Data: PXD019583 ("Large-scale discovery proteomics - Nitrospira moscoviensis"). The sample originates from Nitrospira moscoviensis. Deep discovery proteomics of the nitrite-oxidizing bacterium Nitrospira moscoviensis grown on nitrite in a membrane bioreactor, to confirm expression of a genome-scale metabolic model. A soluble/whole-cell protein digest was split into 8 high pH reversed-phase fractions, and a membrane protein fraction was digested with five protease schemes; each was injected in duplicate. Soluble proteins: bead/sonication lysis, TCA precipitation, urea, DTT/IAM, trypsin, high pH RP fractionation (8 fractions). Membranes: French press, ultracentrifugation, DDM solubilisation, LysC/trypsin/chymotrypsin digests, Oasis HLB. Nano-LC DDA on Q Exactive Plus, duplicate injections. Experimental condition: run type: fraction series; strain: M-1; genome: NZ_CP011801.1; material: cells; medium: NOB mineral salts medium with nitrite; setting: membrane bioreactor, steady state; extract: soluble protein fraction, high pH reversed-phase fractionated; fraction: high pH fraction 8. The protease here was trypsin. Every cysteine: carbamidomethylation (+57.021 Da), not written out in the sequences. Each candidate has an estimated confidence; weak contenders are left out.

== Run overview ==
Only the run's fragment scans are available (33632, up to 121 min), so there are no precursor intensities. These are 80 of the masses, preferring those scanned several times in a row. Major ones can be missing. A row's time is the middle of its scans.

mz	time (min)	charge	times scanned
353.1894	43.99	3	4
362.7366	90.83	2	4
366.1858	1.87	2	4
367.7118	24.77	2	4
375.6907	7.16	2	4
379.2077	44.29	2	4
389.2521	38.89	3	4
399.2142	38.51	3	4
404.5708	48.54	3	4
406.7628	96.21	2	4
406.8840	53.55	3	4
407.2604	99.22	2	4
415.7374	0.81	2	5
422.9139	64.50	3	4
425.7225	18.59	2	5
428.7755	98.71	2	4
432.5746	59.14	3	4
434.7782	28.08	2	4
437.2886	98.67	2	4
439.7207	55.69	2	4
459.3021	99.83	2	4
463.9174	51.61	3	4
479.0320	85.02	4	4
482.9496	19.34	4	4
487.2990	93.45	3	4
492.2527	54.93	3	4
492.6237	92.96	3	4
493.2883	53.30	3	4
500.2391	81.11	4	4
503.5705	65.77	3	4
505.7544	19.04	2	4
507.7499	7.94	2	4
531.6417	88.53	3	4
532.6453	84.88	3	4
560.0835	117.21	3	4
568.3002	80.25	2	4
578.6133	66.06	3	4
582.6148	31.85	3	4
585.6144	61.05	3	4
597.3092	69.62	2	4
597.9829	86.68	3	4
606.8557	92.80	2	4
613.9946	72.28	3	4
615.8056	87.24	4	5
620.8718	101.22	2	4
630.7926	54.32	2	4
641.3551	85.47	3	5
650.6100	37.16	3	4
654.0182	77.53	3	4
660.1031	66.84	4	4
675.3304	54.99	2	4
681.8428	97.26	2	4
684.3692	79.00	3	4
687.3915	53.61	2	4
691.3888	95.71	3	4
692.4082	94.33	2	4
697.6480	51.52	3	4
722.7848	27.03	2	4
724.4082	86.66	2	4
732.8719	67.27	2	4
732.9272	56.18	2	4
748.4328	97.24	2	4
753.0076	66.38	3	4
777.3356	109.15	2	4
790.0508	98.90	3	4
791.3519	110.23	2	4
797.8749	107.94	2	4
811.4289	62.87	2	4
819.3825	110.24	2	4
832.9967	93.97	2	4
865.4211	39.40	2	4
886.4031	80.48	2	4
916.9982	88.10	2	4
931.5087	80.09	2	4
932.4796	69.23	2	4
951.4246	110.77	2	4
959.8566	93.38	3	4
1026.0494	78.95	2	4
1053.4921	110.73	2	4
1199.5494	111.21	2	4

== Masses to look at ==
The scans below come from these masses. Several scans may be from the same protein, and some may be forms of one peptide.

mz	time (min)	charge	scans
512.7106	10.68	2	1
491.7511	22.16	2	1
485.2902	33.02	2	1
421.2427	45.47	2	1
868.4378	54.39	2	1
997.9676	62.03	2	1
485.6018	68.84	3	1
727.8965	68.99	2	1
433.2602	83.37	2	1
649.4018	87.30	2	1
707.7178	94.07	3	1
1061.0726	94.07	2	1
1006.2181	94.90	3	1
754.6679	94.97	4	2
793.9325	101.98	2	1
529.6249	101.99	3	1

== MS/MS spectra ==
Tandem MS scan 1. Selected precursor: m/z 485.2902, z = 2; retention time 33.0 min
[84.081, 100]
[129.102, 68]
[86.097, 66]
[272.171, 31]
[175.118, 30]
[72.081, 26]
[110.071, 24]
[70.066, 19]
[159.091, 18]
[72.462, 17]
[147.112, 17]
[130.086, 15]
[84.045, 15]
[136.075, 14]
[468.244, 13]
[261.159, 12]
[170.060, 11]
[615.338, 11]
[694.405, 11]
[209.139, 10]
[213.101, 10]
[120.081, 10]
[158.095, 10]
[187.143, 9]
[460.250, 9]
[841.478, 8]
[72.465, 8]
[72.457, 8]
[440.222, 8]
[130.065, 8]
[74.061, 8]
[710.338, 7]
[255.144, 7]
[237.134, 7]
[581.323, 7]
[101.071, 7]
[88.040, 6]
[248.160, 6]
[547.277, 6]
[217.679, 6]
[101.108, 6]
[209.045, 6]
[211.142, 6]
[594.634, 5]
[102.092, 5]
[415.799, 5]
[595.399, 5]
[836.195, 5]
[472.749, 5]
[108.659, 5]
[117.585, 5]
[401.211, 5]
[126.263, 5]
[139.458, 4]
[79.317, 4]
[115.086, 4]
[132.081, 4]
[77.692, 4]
Call: KFLLYGTK
Posterior probability: 0.99
From: Putative Aminomethyltransferase, glycine cleavage system T protein (NITMOv2_0944, A0A0K2G8U3)
Interpreted peaks:
m/z 147.112: y1
m/z 248.160: y2
m/z 468.244: y4
m/z 581.323: y5
m/z 694.405: y6
m/z 841.478: y7
m/z 129.102: y1-18
m/z 130.086: y1-17
m/z 101.108: a1
m/z 74.061: T immonium
m/z 84.081: K-17 immonium
m/z 86.097: L/I immonium
m/z 120.081: F immonium
m/z 136.075: Y immonium

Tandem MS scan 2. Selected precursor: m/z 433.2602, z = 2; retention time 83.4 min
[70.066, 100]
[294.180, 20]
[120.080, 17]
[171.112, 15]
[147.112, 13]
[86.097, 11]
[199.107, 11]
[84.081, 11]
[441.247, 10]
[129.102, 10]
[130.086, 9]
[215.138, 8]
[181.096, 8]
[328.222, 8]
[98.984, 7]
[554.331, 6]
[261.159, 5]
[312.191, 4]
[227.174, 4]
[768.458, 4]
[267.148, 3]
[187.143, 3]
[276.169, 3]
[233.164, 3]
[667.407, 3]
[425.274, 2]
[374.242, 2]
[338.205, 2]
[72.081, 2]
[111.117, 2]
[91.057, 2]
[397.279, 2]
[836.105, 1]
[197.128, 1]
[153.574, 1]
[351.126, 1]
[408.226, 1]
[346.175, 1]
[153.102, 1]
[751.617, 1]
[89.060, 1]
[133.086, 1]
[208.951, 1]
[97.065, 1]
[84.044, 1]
Call: PTILFFK
Posterior probability: 0.99
From: Thioredoxin (trxA, A0A0K2GBA9)
Interpreted peaks:
m/z 147.112: y1
m/z 294.180: y2
m/z 441.247: y3
m/z 554.331: y4
m/z 667.407: y5
m/z 768.458: y6
m/z 199.107: b2
m/z 312.191: b3
m/z 425.274: b4
m/z 129.102: y1-18
m/z 130.086: y1-17
m/z 276.169: y2-18
m/z 181.096: b2-18
m/z 171.112: a2
m/z 397.279: a4
m/z 187.143: int. TI-28
m/z 197.128: int. TI-18
m/z 215.138: int. TI
m/z 227.174: int. IL
m/z 233.164: int. LF-28
m/z 261.159: int. LF
m/z 328.222: int. TIL
m/z 374.242: int. ILF
m/z 408.226: int. LFF
m/z 70.066: P immonium
m/z 84.081: K-17 immonium
m/z 86.097: L/I immonium
m/z 120.080: F immonium

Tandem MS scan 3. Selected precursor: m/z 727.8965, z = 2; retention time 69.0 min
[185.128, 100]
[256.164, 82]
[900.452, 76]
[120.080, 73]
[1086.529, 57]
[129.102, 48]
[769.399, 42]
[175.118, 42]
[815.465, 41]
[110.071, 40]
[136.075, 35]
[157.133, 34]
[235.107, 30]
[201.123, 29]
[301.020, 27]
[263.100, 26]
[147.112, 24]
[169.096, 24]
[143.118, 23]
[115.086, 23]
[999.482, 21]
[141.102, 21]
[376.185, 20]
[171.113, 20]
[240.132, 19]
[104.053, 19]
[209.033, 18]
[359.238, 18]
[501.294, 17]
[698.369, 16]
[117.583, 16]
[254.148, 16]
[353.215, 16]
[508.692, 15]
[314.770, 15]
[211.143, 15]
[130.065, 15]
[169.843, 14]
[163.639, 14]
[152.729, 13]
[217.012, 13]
Call: LAALSVMAAHMALR
Posterior probability: 0.99
From: Uncharacterized protein (NITMOv2_2526, A0A0K2GDL8)
Interpreted peaks:
m/z 175.118: y1
m/z 359.238: y3
m/z 698.369: y6
m/z 769.399: y7
m/z 900.452: y8
m/z 1086.529: y10
m/z 185.128: b2
m/z 256.164: b3
m/z 157.133: a2
m/z 104.053: M immonium
m/z 110.071: H immonium

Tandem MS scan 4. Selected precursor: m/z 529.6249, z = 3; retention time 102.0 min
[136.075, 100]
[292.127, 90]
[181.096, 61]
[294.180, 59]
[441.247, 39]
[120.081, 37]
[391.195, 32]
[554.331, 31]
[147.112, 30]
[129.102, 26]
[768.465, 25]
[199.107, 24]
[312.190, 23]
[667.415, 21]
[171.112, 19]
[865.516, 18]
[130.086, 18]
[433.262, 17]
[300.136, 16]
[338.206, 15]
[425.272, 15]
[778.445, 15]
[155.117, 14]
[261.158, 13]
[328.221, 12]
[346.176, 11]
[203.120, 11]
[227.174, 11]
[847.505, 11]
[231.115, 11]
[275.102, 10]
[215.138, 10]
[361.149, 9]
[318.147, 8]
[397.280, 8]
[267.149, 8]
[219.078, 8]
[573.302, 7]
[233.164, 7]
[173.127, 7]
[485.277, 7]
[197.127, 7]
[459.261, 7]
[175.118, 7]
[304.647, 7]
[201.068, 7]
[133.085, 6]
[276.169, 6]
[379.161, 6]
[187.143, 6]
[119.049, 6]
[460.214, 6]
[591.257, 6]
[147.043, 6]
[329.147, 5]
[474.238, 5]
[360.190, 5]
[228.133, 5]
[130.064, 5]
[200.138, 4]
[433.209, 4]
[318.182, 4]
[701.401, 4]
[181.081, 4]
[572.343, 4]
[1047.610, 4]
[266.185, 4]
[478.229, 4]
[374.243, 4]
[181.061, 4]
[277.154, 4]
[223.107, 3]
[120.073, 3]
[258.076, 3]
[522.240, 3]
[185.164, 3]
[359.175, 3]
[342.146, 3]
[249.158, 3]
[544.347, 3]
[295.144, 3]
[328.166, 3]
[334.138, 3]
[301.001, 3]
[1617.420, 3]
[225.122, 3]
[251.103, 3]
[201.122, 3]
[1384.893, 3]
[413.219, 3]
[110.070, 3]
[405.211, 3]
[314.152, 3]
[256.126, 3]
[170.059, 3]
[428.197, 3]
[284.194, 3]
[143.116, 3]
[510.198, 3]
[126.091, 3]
Compared with scan 2, this peptide measures about 721.35 Da heavier. Shared peaks include that scan's y1, y2, y3, y4, y5 and y6.
Call: YQVMSIPTILFFK
Posterior probability: 0.99
From: Thioredoxin (trxA, A0A0K2GBA9)
Interpreted peaks:
m/z 147.112: y1
m/z 294.180: y2
m/z 441.247: y3
m/z 554.331: y4
m/z 667.415: y5
m/z 768.465: y6
m/z 865.516: y7
m/z 433.262: y7^2
m/z 292.127: b2
m/z 391.195: b3
m/z 522.240: b4
m/z 129.102: y1-18
m/z 130.086: y1-17
m/z 276.169: y2-18
m/z 277.154: y2-17
m/z 847.505: y7-18
m/z 1047.610: y9-18
m/z 275.102: b2-17
m/z 591.257: b5-18
m/z 171.112: int. PT-28
m/z 173.127: int. SI-28
m/z 181.096: int. PT-18
m/z 187.143: int. TI-28
m/z 197.127: int. TI-18
m/z 199.107: int. PT
m/z 200.138: int. QV-28
m/z 201.068: int. MS-18
m/z 201.122: int. SI
m/z 203.120: int. VM-28
m/z 215.138: int. TI
m/z 219.078: int. MS
m/z 227.174: int. IL
m/z 228.133: int. QV
m/z 231.115: int. VM
m/z 233.164: int. LF-28
m/z 261.158: int. LF
m/z 267.149: int. FF-28
m/z 295.144: int. FF
m/z 300.136: int. VMS-18
m/z 312.190: int. IPT
m/z 318.147: int. VMS
m/z 328.221: int. TIL
m/z 359.175: int. QVM
m/z 374.243: int. ILF
m/z 425.272: int. IPTI
m/z 572.343: int. PTILF
m/z 120.081: F immonium
m/z 136.075: Y immonium

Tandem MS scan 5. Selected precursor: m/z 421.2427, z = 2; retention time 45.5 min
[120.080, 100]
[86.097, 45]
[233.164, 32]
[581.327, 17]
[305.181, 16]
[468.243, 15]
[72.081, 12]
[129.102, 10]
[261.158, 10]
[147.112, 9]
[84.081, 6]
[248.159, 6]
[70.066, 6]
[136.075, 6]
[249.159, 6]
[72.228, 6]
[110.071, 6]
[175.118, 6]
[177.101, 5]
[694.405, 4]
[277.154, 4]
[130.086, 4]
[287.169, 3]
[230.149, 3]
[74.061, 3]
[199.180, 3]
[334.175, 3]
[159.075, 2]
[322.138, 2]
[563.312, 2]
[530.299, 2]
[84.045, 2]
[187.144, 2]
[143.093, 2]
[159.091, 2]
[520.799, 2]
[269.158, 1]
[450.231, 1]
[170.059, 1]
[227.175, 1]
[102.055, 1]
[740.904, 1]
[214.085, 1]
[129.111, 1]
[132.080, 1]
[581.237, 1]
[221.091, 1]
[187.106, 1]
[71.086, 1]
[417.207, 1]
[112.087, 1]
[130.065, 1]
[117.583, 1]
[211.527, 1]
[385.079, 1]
Against scan 1, this peptide measures about 128.10 Da lighter. Shared peaks include scan 1's y1, y2, y4, y5 and y6.
Call: FLLYGTK
Posterior probability: 0.99
From: Putative Aminomethyltransferase, glycine cleavage system T protein (NITMOv2_0944, A0A0K2G8U3)
Interpreted peaks:
m/z 147.112: y1
m/z 248.159: y2
m/z 305.181: y3
m/z 468.243: y4
m/z 581.327: y5
m/z 694.405: y6
m/z 261.158: b2
m/z 129.102: y1-18
m/z 130.086: y1-17
m/z 230.149: y2-18
m/z 287.169: y3-18
m/z 450.231: y4-18
m/z 563.312: y5-18
m/z 233.164: a2
m/z 159.075: int. GT
m/z 199.180: int. LL-28
m/z 221.091: int. YG
m/z 227.175: int. LL
m/z 249.159: int. LY-28
m/z 277.154: int. LY
m/z 322.138: int. YGT
m/z 334.175: int. LYG
m/z 74.061: T immonium
m/z 84.081: K-17 immonium
m/z 86.097: L/I immonium
m/z 120.080: F immonium
m/z 136.075: Y immonium

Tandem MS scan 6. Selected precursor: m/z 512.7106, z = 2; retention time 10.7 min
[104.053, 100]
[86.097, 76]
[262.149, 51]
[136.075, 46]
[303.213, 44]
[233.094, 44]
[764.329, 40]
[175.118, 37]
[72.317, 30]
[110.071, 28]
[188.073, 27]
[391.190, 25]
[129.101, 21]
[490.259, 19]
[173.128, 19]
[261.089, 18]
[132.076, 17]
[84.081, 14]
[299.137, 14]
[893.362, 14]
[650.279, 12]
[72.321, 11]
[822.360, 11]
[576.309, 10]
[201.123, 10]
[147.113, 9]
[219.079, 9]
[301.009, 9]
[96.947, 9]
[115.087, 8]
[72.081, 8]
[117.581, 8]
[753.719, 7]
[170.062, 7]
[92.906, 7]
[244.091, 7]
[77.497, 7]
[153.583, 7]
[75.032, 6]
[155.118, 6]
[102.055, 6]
Call: MENCVESR
Posterior probability: 0.99
From: Putative Aminomethyltransferase, glycine cleavage system T protein (NITMOv2_0944, A0A0K2G8U3)
Interpreted peaks:
m/z 175.118: y1
m/z 262.149: y2
m/z 391.190: y3
m/z 490.259: y4
m/z 650.279: y5
m/z 764.329: y6
m/z 893.362: y7
m/z 261.089: b2
m/z 233.094: a2
m/z 244.091: int. EN
m/z 72.081: V immonium
m/z 102.055: E immonium
m/z 104.053: M immonium

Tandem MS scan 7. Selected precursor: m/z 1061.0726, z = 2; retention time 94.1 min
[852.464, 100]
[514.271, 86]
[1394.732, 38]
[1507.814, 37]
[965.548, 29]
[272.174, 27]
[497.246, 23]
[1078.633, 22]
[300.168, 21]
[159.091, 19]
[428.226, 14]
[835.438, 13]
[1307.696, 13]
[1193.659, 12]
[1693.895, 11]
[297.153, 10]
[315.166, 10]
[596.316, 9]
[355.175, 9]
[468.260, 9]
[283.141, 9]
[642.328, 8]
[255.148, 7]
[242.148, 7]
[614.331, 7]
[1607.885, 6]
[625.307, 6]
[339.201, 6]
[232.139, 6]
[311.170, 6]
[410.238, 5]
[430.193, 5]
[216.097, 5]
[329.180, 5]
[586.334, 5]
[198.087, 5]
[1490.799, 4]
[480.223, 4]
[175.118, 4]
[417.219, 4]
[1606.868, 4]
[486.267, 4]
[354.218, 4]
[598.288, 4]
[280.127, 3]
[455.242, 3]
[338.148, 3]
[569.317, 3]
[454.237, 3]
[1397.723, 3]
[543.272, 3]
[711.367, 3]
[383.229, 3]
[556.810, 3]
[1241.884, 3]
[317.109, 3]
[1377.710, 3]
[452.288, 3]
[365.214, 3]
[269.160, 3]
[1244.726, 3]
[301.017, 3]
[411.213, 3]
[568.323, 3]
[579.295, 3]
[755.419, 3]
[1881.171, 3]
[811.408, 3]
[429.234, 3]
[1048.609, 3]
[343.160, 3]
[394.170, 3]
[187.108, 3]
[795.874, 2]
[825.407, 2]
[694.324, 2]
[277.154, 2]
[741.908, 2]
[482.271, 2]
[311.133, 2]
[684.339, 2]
Call: WLQSVISNDILPLQPGQGR
Posterior probability: 0.99
From: Putative Aminomethyltransferase, glycine cleavage system T protein (NITMOv2_0944, A0A0K2G8U3)
Interpreted peaks:
m/z 175.118: y1
m/z 232.139: y2
m/z 417.219: y4
m/z 514.271: y5
m/z 642.328: y6
m/z 755.419: y7
m/z 852.464: y8
m/z 965.548: y9
m/z 1078.633: y10
m/z 1193.659: y11
m/z 1307.696: y12
m/z 1394.732: y13
m/z 1507.814: y14
m/z 1606.868: y15
m/z 300.168: b2
m/z 428.226: b3
m/z 614.331: b5
m/z 1607.885: b14
m/z 625.307: y6-17
m/z 835.438: y8-17
m/z 1377.710: y13-17
m/z 1490.799: y14-17
m/z 497.246: b4-18
m/z 596.316: b5-18
m/z 272.174: a2
m/z 586.334: a5
m/z 187.108: int. SV
m/z 198.087: int. QS-18
m/z 216.097: int. QS
m/z 242.148: int. LQ
m/z 283.141: int. QPG
m/z 297.153: int. QSV-18
m/z 311.170: int. LQS-18
m/z 315.166: int. QSV
m/z 317.109: int. SND
m/z 329.180: int. LQS
m/z 339.201: int. PLQ
m/z 343.160: int. NDI
m/z 430.193: int. ISND
m/z 452.288: int. LPLQ
m/z 159.091: W immonium

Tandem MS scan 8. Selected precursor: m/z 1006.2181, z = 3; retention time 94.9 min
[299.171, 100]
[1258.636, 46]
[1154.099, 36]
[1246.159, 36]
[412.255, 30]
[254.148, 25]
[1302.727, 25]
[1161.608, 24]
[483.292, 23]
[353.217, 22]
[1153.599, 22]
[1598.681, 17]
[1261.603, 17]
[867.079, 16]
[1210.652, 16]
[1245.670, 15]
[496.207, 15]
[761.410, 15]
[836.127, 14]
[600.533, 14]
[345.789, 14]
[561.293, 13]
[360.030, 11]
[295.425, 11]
Call: LGQIIALGFPLRDFSKPGTELTVEVEGK as its M+2 isotope
Posterior probability: 0.90
From: Putative Aminomethyltransferase, glycine cleavage system T protein (NITMOv2_0944, A0A0K2G8U3)
Interpreted peaks:
m/z 561.293: y5
m/z 761.410: y7
m/z 1161.608: y11
m/z 1258.636: y12
m/z 1153.599: y21^2
m/z 1245.670: y23^2
m/z 299.171: b3
m/z 412.255: b4
m/z 1154.099: y21^2 isotope

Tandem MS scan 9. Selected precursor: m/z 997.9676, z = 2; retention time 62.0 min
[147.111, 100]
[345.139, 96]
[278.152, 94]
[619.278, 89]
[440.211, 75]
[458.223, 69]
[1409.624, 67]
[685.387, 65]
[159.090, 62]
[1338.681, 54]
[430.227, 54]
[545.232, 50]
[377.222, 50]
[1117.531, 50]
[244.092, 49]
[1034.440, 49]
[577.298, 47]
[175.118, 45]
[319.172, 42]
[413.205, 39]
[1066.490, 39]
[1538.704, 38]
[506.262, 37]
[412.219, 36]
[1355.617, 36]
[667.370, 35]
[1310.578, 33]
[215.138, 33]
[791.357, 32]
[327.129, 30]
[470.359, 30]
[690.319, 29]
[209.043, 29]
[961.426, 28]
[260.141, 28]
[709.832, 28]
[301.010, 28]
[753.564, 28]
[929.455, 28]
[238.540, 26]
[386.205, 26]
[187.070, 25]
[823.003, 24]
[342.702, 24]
Call: AGDTLKVEDSTWDAEVMK
Posterior probability: 0.99
From: Thioredoxin (trxA, A0A0K2GBA9)
Interpreted peaks:
m/z 147.111: y1
m/z 278.152: y2
m/z 377.222: y3
m/z 506.262: y4
m/z 577.298: y5
m/z 1066.490: y9
m/z 1409.624: y12
m/z 244.092: b3
m/z 345.139: b4
m/z 458.223: b5
m/z 685.387: b7
m/z 929.455: b9
m/z 1117.531: b11
m/z 709.832: b13^2
m/z 260.141: y2-18
m/z 327.129: b4-18
m/z 440.211: b5-18
m/z 667.370: b7-18
m/z 430.227: a5
m/z 187.070: int. DA
m/z 215.138: int. TL
m/z 159.090: W immonium

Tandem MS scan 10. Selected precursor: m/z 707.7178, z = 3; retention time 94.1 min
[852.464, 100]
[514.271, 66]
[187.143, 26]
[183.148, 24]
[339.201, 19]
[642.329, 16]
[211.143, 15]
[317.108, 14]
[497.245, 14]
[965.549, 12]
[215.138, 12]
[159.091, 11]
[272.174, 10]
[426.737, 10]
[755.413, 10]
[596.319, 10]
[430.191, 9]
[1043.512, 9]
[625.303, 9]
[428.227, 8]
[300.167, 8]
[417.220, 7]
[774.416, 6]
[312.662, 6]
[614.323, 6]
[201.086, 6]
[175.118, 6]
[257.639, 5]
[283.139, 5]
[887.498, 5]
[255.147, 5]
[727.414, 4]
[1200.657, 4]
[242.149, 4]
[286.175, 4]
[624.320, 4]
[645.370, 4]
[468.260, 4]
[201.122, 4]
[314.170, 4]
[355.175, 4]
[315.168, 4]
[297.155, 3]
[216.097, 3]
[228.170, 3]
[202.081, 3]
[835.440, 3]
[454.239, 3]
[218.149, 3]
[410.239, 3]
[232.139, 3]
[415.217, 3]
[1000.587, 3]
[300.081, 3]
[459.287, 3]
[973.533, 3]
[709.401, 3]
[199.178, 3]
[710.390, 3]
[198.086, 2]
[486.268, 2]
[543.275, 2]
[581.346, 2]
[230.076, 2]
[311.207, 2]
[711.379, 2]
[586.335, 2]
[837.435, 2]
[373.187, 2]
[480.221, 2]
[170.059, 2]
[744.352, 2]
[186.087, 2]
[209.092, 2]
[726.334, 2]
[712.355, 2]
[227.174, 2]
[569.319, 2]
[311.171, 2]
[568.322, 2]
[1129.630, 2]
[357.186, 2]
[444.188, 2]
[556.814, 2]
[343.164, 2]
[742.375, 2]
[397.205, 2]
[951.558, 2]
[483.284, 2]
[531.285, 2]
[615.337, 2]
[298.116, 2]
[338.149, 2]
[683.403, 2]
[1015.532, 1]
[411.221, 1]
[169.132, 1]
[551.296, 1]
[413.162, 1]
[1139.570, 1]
Same neutral mass as scan 7, in a different charge state and at about the same time. Recurring here: that scan's y1, y2, y4, y5, y6, y7, y8 and y9.
Call: WLQSVISNDILPLQPGQGR
Posterior probability: 0.99
From: Putative Aminomethyltransferase, glycine cleavage system T protein (NITMOv2_0944, A0A0K2G8U3)
Interpreted peaks:
m/z 175.118: y1
m/z 232.139: y2
m/z 417.220: y4
m/z 514.271: y5
m/z 257.639: y5^2
m/z 642.329: y6
m/z 755.413: y7
m/z 852.464: y8
m/z 426.737: y8^2
m/z 965.549: y9
m/z 300.167: b2
m/z 428.227: b3
m/z 614.323: b5
m/z 727.414: b6
m/z 1043.512: b9
m/z 625.303: y6-17
m/z 835.440: y8-17
m/z 497.245: b4-18
m/z 596.319: b5-18
m/z 709.401: b6-18
m/z 710.390: b6-17
m/z 1139.570: b10-17
m/z 272.174: a2
m/z 586.335: a5
m/z 183.148: int. LP-28
m/z 186.087: int. GQ
m/z 198.086: int. QS-18
m/z 199.178: int. IL-28
m/z 201.122: int. IS
m/z 202.081: int. SN
m/z 211.143: int. LP
m/z 216.097: int. QS
m/z 227.174: int. IL
m/z 230.076: int. ND
m/z 242.149: int. LQ
m/z 283.139: int. QPG
m/z 317.108: int. SND
m/z 339.201: int. PLQ
m/z 430.191: int. ISND
m/z 159.091: W immonium

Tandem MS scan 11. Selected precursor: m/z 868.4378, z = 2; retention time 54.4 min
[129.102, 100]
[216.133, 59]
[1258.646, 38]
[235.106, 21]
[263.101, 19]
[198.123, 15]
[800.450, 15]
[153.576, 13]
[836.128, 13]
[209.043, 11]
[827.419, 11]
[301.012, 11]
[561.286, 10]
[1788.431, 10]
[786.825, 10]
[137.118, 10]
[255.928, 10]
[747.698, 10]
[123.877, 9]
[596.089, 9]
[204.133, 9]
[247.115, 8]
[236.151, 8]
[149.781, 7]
Call: DFSKPGTELTVEVEGK
Posterior probability: 0.90
From: Putative Aminomethyltransferase, glycine cleavage system T protein (NITMOv2_0944, A0A0K2G8U3)
Interpreted peaks:
m/z 204.133: y2
m/z 561.286: y5
m/z 1258.646: y12
m/z 263.101: b2
m/z 129.102: y1-18
m/z 235.106: a2

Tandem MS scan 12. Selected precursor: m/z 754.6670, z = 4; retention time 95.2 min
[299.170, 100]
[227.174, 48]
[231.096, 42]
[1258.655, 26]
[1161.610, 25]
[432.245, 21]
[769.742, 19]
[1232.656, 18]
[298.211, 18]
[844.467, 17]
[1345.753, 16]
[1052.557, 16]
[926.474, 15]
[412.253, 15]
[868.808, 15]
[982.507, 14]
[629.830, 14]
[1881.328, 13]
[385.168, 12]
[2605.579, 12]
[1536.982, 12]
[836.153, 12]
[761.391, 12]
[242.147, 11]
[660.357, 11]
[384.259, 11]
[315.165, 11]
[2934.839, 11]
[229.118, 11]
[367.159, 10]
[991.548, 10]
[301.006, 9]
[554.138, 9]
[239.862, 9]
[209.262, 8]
Call: LGQIIALGFPLRDFSKPGTELTVEVEGK as its M+1 isotope
Posterior probability: 0.90
From: Putative Aminomethyltransferase, glycine cleavage system T protein (NITMOv2_0944, A0A0K2G8U3)
Interpreted peaks:
m/z 432.245: y4
m/z 660.357: y6
m/z 761.391: y7
m/z 1161.610: y11
m/z 1258.655: y12
m/z 629.830: y12^2
m/z 299.170: b3
m/z 412.253: b4
m/z 315.165: y3-18
m/z 384.259: a4
m/z 298.211: int. IIA
m/z 385.168: int. PGTE

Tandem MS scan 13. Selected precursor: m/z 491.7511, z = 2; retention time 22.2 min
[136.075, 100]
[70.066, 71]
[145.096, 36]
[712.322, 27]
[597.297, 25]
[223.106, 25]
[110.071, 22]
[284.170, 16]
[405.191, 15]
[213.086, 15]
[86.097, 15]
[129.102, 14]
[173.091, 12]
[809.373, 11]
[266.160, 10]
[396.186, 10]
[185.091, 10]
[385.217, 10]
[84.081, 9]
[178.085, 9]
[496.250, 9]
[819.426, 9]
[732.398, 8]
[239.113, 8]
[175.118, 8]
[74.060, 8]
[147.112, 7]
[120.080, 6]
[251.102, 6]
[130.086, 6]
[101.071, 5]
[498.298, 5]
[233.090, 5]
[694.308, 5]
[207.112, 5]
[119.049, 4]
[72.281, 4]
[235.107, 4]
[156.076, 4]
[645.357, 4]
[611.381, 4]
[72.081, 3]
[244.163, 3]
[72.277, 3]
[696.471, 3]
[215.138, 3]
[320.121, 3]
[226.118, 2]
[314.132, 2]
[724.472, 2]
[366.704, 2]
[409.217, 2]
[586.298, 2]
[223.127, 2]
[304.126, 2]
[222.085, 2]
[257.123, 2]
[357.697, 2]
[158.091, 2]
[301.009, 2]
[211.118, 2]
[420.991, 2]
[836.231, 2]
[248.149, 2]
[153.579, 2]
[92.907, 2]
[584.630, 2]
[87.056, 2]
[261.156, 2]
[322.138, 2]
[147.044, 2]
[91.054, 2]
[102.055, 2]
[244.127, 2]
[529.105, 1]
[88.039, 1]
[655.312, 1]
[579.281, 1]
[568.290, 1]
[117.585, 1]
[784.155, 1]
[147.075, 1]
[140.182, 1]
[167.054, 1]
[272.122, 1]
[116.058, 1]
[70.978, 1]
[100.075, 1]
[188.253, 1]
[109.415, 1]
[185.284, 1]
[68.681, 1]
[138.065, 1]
Call: YSSFLTHK
Posterior probability: 0.99
From: Putative Aminomethyltransferase, glycine cleavage system T protein (NITMOv2_0944, A0A0K2G8U3)
Interpreted peaks:
m/z 147.112: y1
m/z 284.170: y2
m/z 385.217: y3
m/z 498.298: y4
m/z 645.357: y5
m/z 732.398: y6
m/z 366.704: y6^2
m/z 819.426: y7
m/z 251.102: b2
m/z 129.102: y1-18
m/z 130.086: y1-17
m/z 266.160: y2-18
m/z 357.697: y6-18^2
m/z 233.090: b2-18
m/z 320.121: b3-18
m/z 223.106: a2
m/z 304.126: int. SSF-18
m/z 322.138: int. SSF
m/z 74.060: T immonium
m/z 84.081: K-17 immonium
m/z 86.097: L/I immonium
m/z 110.071: H immonium
m/z 120.080: F immonium
m/z 136.075: Y immonium
Probable co-eluting peptide: TAPDTSSFR (2+, m/z 491.23): b2 173.091, y1 175.118, y3 409.217, y4 496.250, y5 597.297, y6 712.322, y7 809.373

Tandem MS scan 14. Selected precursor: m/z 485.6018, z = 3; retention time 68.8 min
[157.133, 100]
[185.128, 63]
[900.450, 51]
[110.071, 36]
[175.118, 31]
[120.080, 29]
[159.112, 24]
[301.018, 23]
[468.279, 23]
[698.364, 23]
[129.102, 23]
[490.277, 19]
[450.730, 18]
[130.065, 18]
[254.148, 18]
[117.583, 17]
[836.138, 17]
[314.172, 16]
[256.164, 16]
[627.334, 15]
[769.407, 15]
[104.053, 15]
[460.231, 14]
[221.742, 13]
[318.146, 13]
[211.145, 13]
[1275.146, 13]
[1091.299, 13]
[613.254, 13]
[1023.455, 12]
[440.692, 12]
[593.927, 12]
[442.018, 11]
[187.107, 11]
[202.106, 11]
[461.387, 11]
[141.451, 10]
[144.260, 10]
Same neutral mass as scan 3, at another charge and at about the same time. Shared peaks include scan 3's b2, b3, y1, y7 and y8.
Call: LAALSVMAAHMALR
Posterior probability: 0.99
From: Uncharacterized protein (NITMOv2_2526, A0A0K2GDL8)
Interpreted peaks:
m/z 175.118: y1
m/z 490.277: y4
m/z 627.334: y5
m/z 314.172: y5^2
m/z 769.407: y7
m/z 900.450: y8
m/z 450.730: y8^2
m/z 185.128: b2
m/z 256.164: b3
m/z 157.133: a2
m/z 159.112: int. SV-28
m/z 187.107: int. SV
m/z 318.146: int. SVM
m/z 104.053: M immonium
m/z 110.071: H immonium

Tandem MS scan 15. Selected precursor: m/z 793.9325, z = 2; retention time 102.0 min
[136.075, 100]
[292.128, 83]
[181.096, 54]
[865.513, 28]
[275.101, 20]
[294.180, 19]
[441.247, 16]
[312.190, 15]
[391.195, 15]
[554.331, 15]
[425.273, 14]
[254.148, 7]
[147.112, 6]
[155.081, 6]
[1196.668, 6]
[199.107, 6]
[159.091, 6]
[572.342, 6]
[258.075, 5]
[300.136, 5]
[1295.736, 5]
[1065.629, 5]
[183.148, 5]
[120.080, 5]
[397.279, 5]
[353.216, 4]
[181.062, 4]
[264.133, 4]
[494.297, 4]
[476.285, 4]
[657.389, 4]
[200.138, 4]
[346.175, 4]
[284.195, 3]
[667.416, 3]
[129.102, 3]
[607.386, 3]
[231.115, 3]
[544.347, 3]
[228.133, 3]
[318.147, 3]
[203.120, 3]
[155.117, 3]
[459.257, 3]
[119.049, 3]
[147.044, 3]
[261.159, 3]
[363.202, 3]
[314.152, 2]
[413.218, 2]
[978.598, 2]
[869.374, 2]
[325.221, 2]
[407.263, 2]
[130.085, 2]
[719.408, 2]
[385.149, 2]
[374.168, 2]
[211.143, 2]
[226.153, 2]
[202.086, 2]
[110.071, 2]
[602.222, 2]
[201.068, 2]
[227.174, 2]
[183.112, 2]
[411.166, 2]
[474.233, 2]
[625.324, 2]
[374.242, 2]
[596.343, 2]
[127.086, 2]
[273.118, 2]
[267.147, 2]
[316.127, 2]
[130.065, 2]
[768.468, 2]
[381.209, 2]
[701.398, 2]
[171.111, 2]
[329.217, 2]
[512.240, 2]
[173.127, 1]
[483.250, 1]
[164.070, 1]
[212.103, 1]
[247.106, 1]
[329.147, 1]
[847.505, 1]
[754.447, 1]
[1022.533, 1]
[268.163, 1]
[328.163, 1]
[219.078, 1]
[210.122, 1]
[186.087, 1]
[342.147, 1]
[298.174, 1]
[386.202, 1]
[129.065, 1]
Same neutral mass as scan 4, in a different charge state and at about the same time. Shared peaks include that scan's b3, y1, y2, y3, y4, y5, y6 and y7.
Call: YQVMSIPTILFFK
Posterior probability: 0.99
From: Thioredoxin (trxA, A0A0K2GBA9)
Interpreted peaks:
m/z 147.112: y1
m/z 294.180: y2
m/z 441.247: y3
m/z 554.331: y4
m/z 667.416: y5
m/z 768.468: y6
m/z 865.513: y7
m/z 978.598: y8
m/z 1065.629: y9
m/z 1196.668: y10
m/z 1295.736: y11
m/z 292.128: b2
m/z 391.195: b3
m/z 129.102: y1-18
m/z 130.085: y1-17
m/z 847.505: y7-18
m/z 275.101: b2-17
m/z 374.168: b3-17
m/z 264.133: a2
m/z 363.202: a3
m/z 171.111: int. PT-28
m/z 181.096: int. PT-18
m/z 183.148: int. IP-28
m/z 199.107: int. PT
m/z 200.138: int. QV-28
m/z 201.068: int. MS-18
m/z 203.120: int. VM-28
m/z 211.143: int. IP
m/z 219.078: int. MS
m/z 227.174: int. IL
m/z 228.133: int. QV
m/z 231.115: int. VM
m/z 261.159: int. LF
m/z 298.174: int. SIP
m/z 300.136: int. VMS-18
m/z 312.190: int. IPT
m/z 318.147: int. VMS
m/z 374.242: int. ILF
m/z 425.273: int. IPTI
m/z 572.342: int. PTILF
m/z 719.408: int. PTILFF
m/z 120.080: F immonium
m/z 136.075: Y immonium

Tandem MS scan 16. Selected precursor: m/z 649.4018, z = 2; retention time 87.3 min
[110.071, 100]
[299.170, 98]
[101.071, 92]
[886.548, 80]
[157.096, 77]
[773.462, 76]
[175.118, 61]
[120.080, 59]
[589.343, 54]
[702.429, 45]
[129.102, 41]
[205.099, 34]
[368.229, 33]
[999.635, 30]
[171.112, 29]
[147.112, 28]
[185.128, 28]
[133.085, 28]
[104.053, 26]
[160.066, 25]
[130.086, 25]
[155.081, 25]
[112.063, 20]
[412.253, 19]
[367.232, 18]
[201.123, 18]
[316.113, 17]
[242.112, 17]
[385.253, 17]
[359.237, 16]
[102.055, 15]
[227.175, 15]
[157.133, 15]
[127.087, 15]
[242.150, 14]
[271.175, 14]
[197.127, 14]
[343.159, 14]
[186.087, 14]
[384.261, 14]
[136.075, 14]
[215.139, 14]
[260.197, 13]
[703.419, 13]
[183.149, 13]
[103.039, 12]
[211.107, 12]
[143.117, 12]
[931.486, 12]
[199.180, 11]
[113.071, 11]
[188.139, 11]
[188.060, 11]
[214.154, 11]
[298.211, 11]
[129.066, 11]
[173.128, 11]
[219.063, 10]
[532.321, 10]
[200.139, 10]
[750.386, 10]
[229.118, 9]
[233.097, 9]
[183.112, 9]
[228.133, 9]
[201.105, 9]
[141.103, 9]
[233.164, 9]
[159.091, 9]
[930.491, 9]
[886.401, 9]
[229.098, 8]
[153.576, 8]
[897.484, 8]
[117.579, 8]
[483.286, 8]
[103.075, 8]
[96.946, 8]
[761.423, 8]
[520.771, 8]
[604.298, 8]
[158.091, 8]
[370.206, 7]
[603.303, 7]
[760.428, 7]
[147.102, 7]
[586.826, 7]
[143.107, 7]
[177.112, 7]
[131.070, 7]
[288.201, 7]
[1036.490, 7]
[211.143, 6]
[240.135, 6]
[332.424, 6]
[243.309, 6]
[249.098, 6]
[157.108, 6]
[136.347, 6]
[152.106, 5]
Call: LGQIIALGFPLR
Posterior probability: 0.99
From: Putative Aminomethyltransferase, glycine cleavage system T protein (NITMOv2_0944, A0A0K2G8U3)
Interpreted peaks:
m/z 175.118: y1
m/z 288.201: y2
m/z 385.253: y3
m/z 532.321: y4
m/z 589.343: y5
m/z 702.429: y6
m/z 773.462: y7
m/z 886.548: y8
m/z 999.635: y9
m/z 171.112: b2
m/z 299.170: b3
m/z 412.253: b4
m/z 157.108: y1-18
m/z 158.091: y1-17
m/z 368.229: y3-17
m/z 143.117: a2
m/z 271.175: a3
m/z 384.261: a4
m/z 242.150: int. ALG
m/z 298.211: int. IIA
m/z 101.071: Q immonium
m/z 120.080: F immonium

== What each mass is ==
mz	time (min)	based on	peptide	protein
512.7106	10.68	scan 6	MENCVESR	Putative Aminomethyltransferase, glycine cleavage system T protein (A0A0K2G8U3)
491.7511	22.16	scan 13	YSSFLTHK	Putative Aminomethyltransferase, glycine cleavage system T protein (A0A0K2G8U3)
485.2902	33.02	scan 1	KFLLYGTK	Putative Aminomethyltransferase, glycine cleavage system T protein (A0A0K2G8U3)
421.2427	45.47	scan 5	FLLYGTK	Putative Aminomethyltransferase, glycine cleavage system T protein (A0A0K2G8U3)
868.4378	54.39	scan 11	DFSKPGTELTVEVEGK	Putative Aminomethyltransferase, glycine cleavage system T protein (A0A0K2G8U3)
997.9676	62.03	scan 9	AGDTLKVEDSTWDAEVMK	trxA
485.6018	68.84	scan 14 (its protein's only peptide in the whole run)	LAALSVMAAHMALR	Uncharacterized protein (A0A0K2GDL8) (rests on one peptide)
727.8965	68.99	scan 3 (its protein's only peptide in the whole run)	LAALSVMAAHMALR	Uncharacterized protein (A0A0K2GDL8) (rests on one peptide)
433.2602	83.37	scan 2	PTILFFK	trxA
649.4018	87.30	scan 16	LGQIIALGFPLR	Putative Aminomethyltransferase, glycine cleavage system T protein (A0A0K2G8U3)
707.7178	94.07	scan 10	WLQSVISNDILPLQPGQGR	Putative Aminomethyltransferase, glycine cleavage system T protein (A0A0K2G8U3)
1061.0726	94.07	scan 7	WLQSVISNDILPLQPGQGR	Putative Aminomethyltransferase, glycine cleavage system T protein (A0A0K2G8U3)
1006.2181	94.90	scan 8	LGQIIALGFPLRDFSKPGTELTVEVEGK as its M+2 isotope	Putative Aminomethyltransferase, glycine cleavage system T protein (A0A0K2G8U3)
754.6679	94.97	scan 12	LGQIIALGFPLRDFSKPGTELTVEVEGK as its M+1 isotope	Putative Aminomethyltransferase, glycine cleavage system T protein (A0A0K2G8U3)
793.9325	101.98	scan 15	YQVMSIPTILFFK	trxA
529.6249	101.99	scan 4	YQVMSIPTILFFK	trxA

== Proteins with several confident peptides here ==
- Scans 1, 5, 6, 7, 8, 10, 11, 12, 13 and 16: 8 peptides of Putative Aminomethyltransferase, glycine cleavage system T protein (NITMOv2_0944, A0A0K2G8U3). These scans cover residues 78-104, 138-145, 148-155 and 335-362 of its 373 residues.
- Scans 2, 4, 9 and 15: 3 peptides of Thioredoxin (trxA, A0A0K2GBA9). These scans cover residues 19-36 and 88-100 of its 132 residues.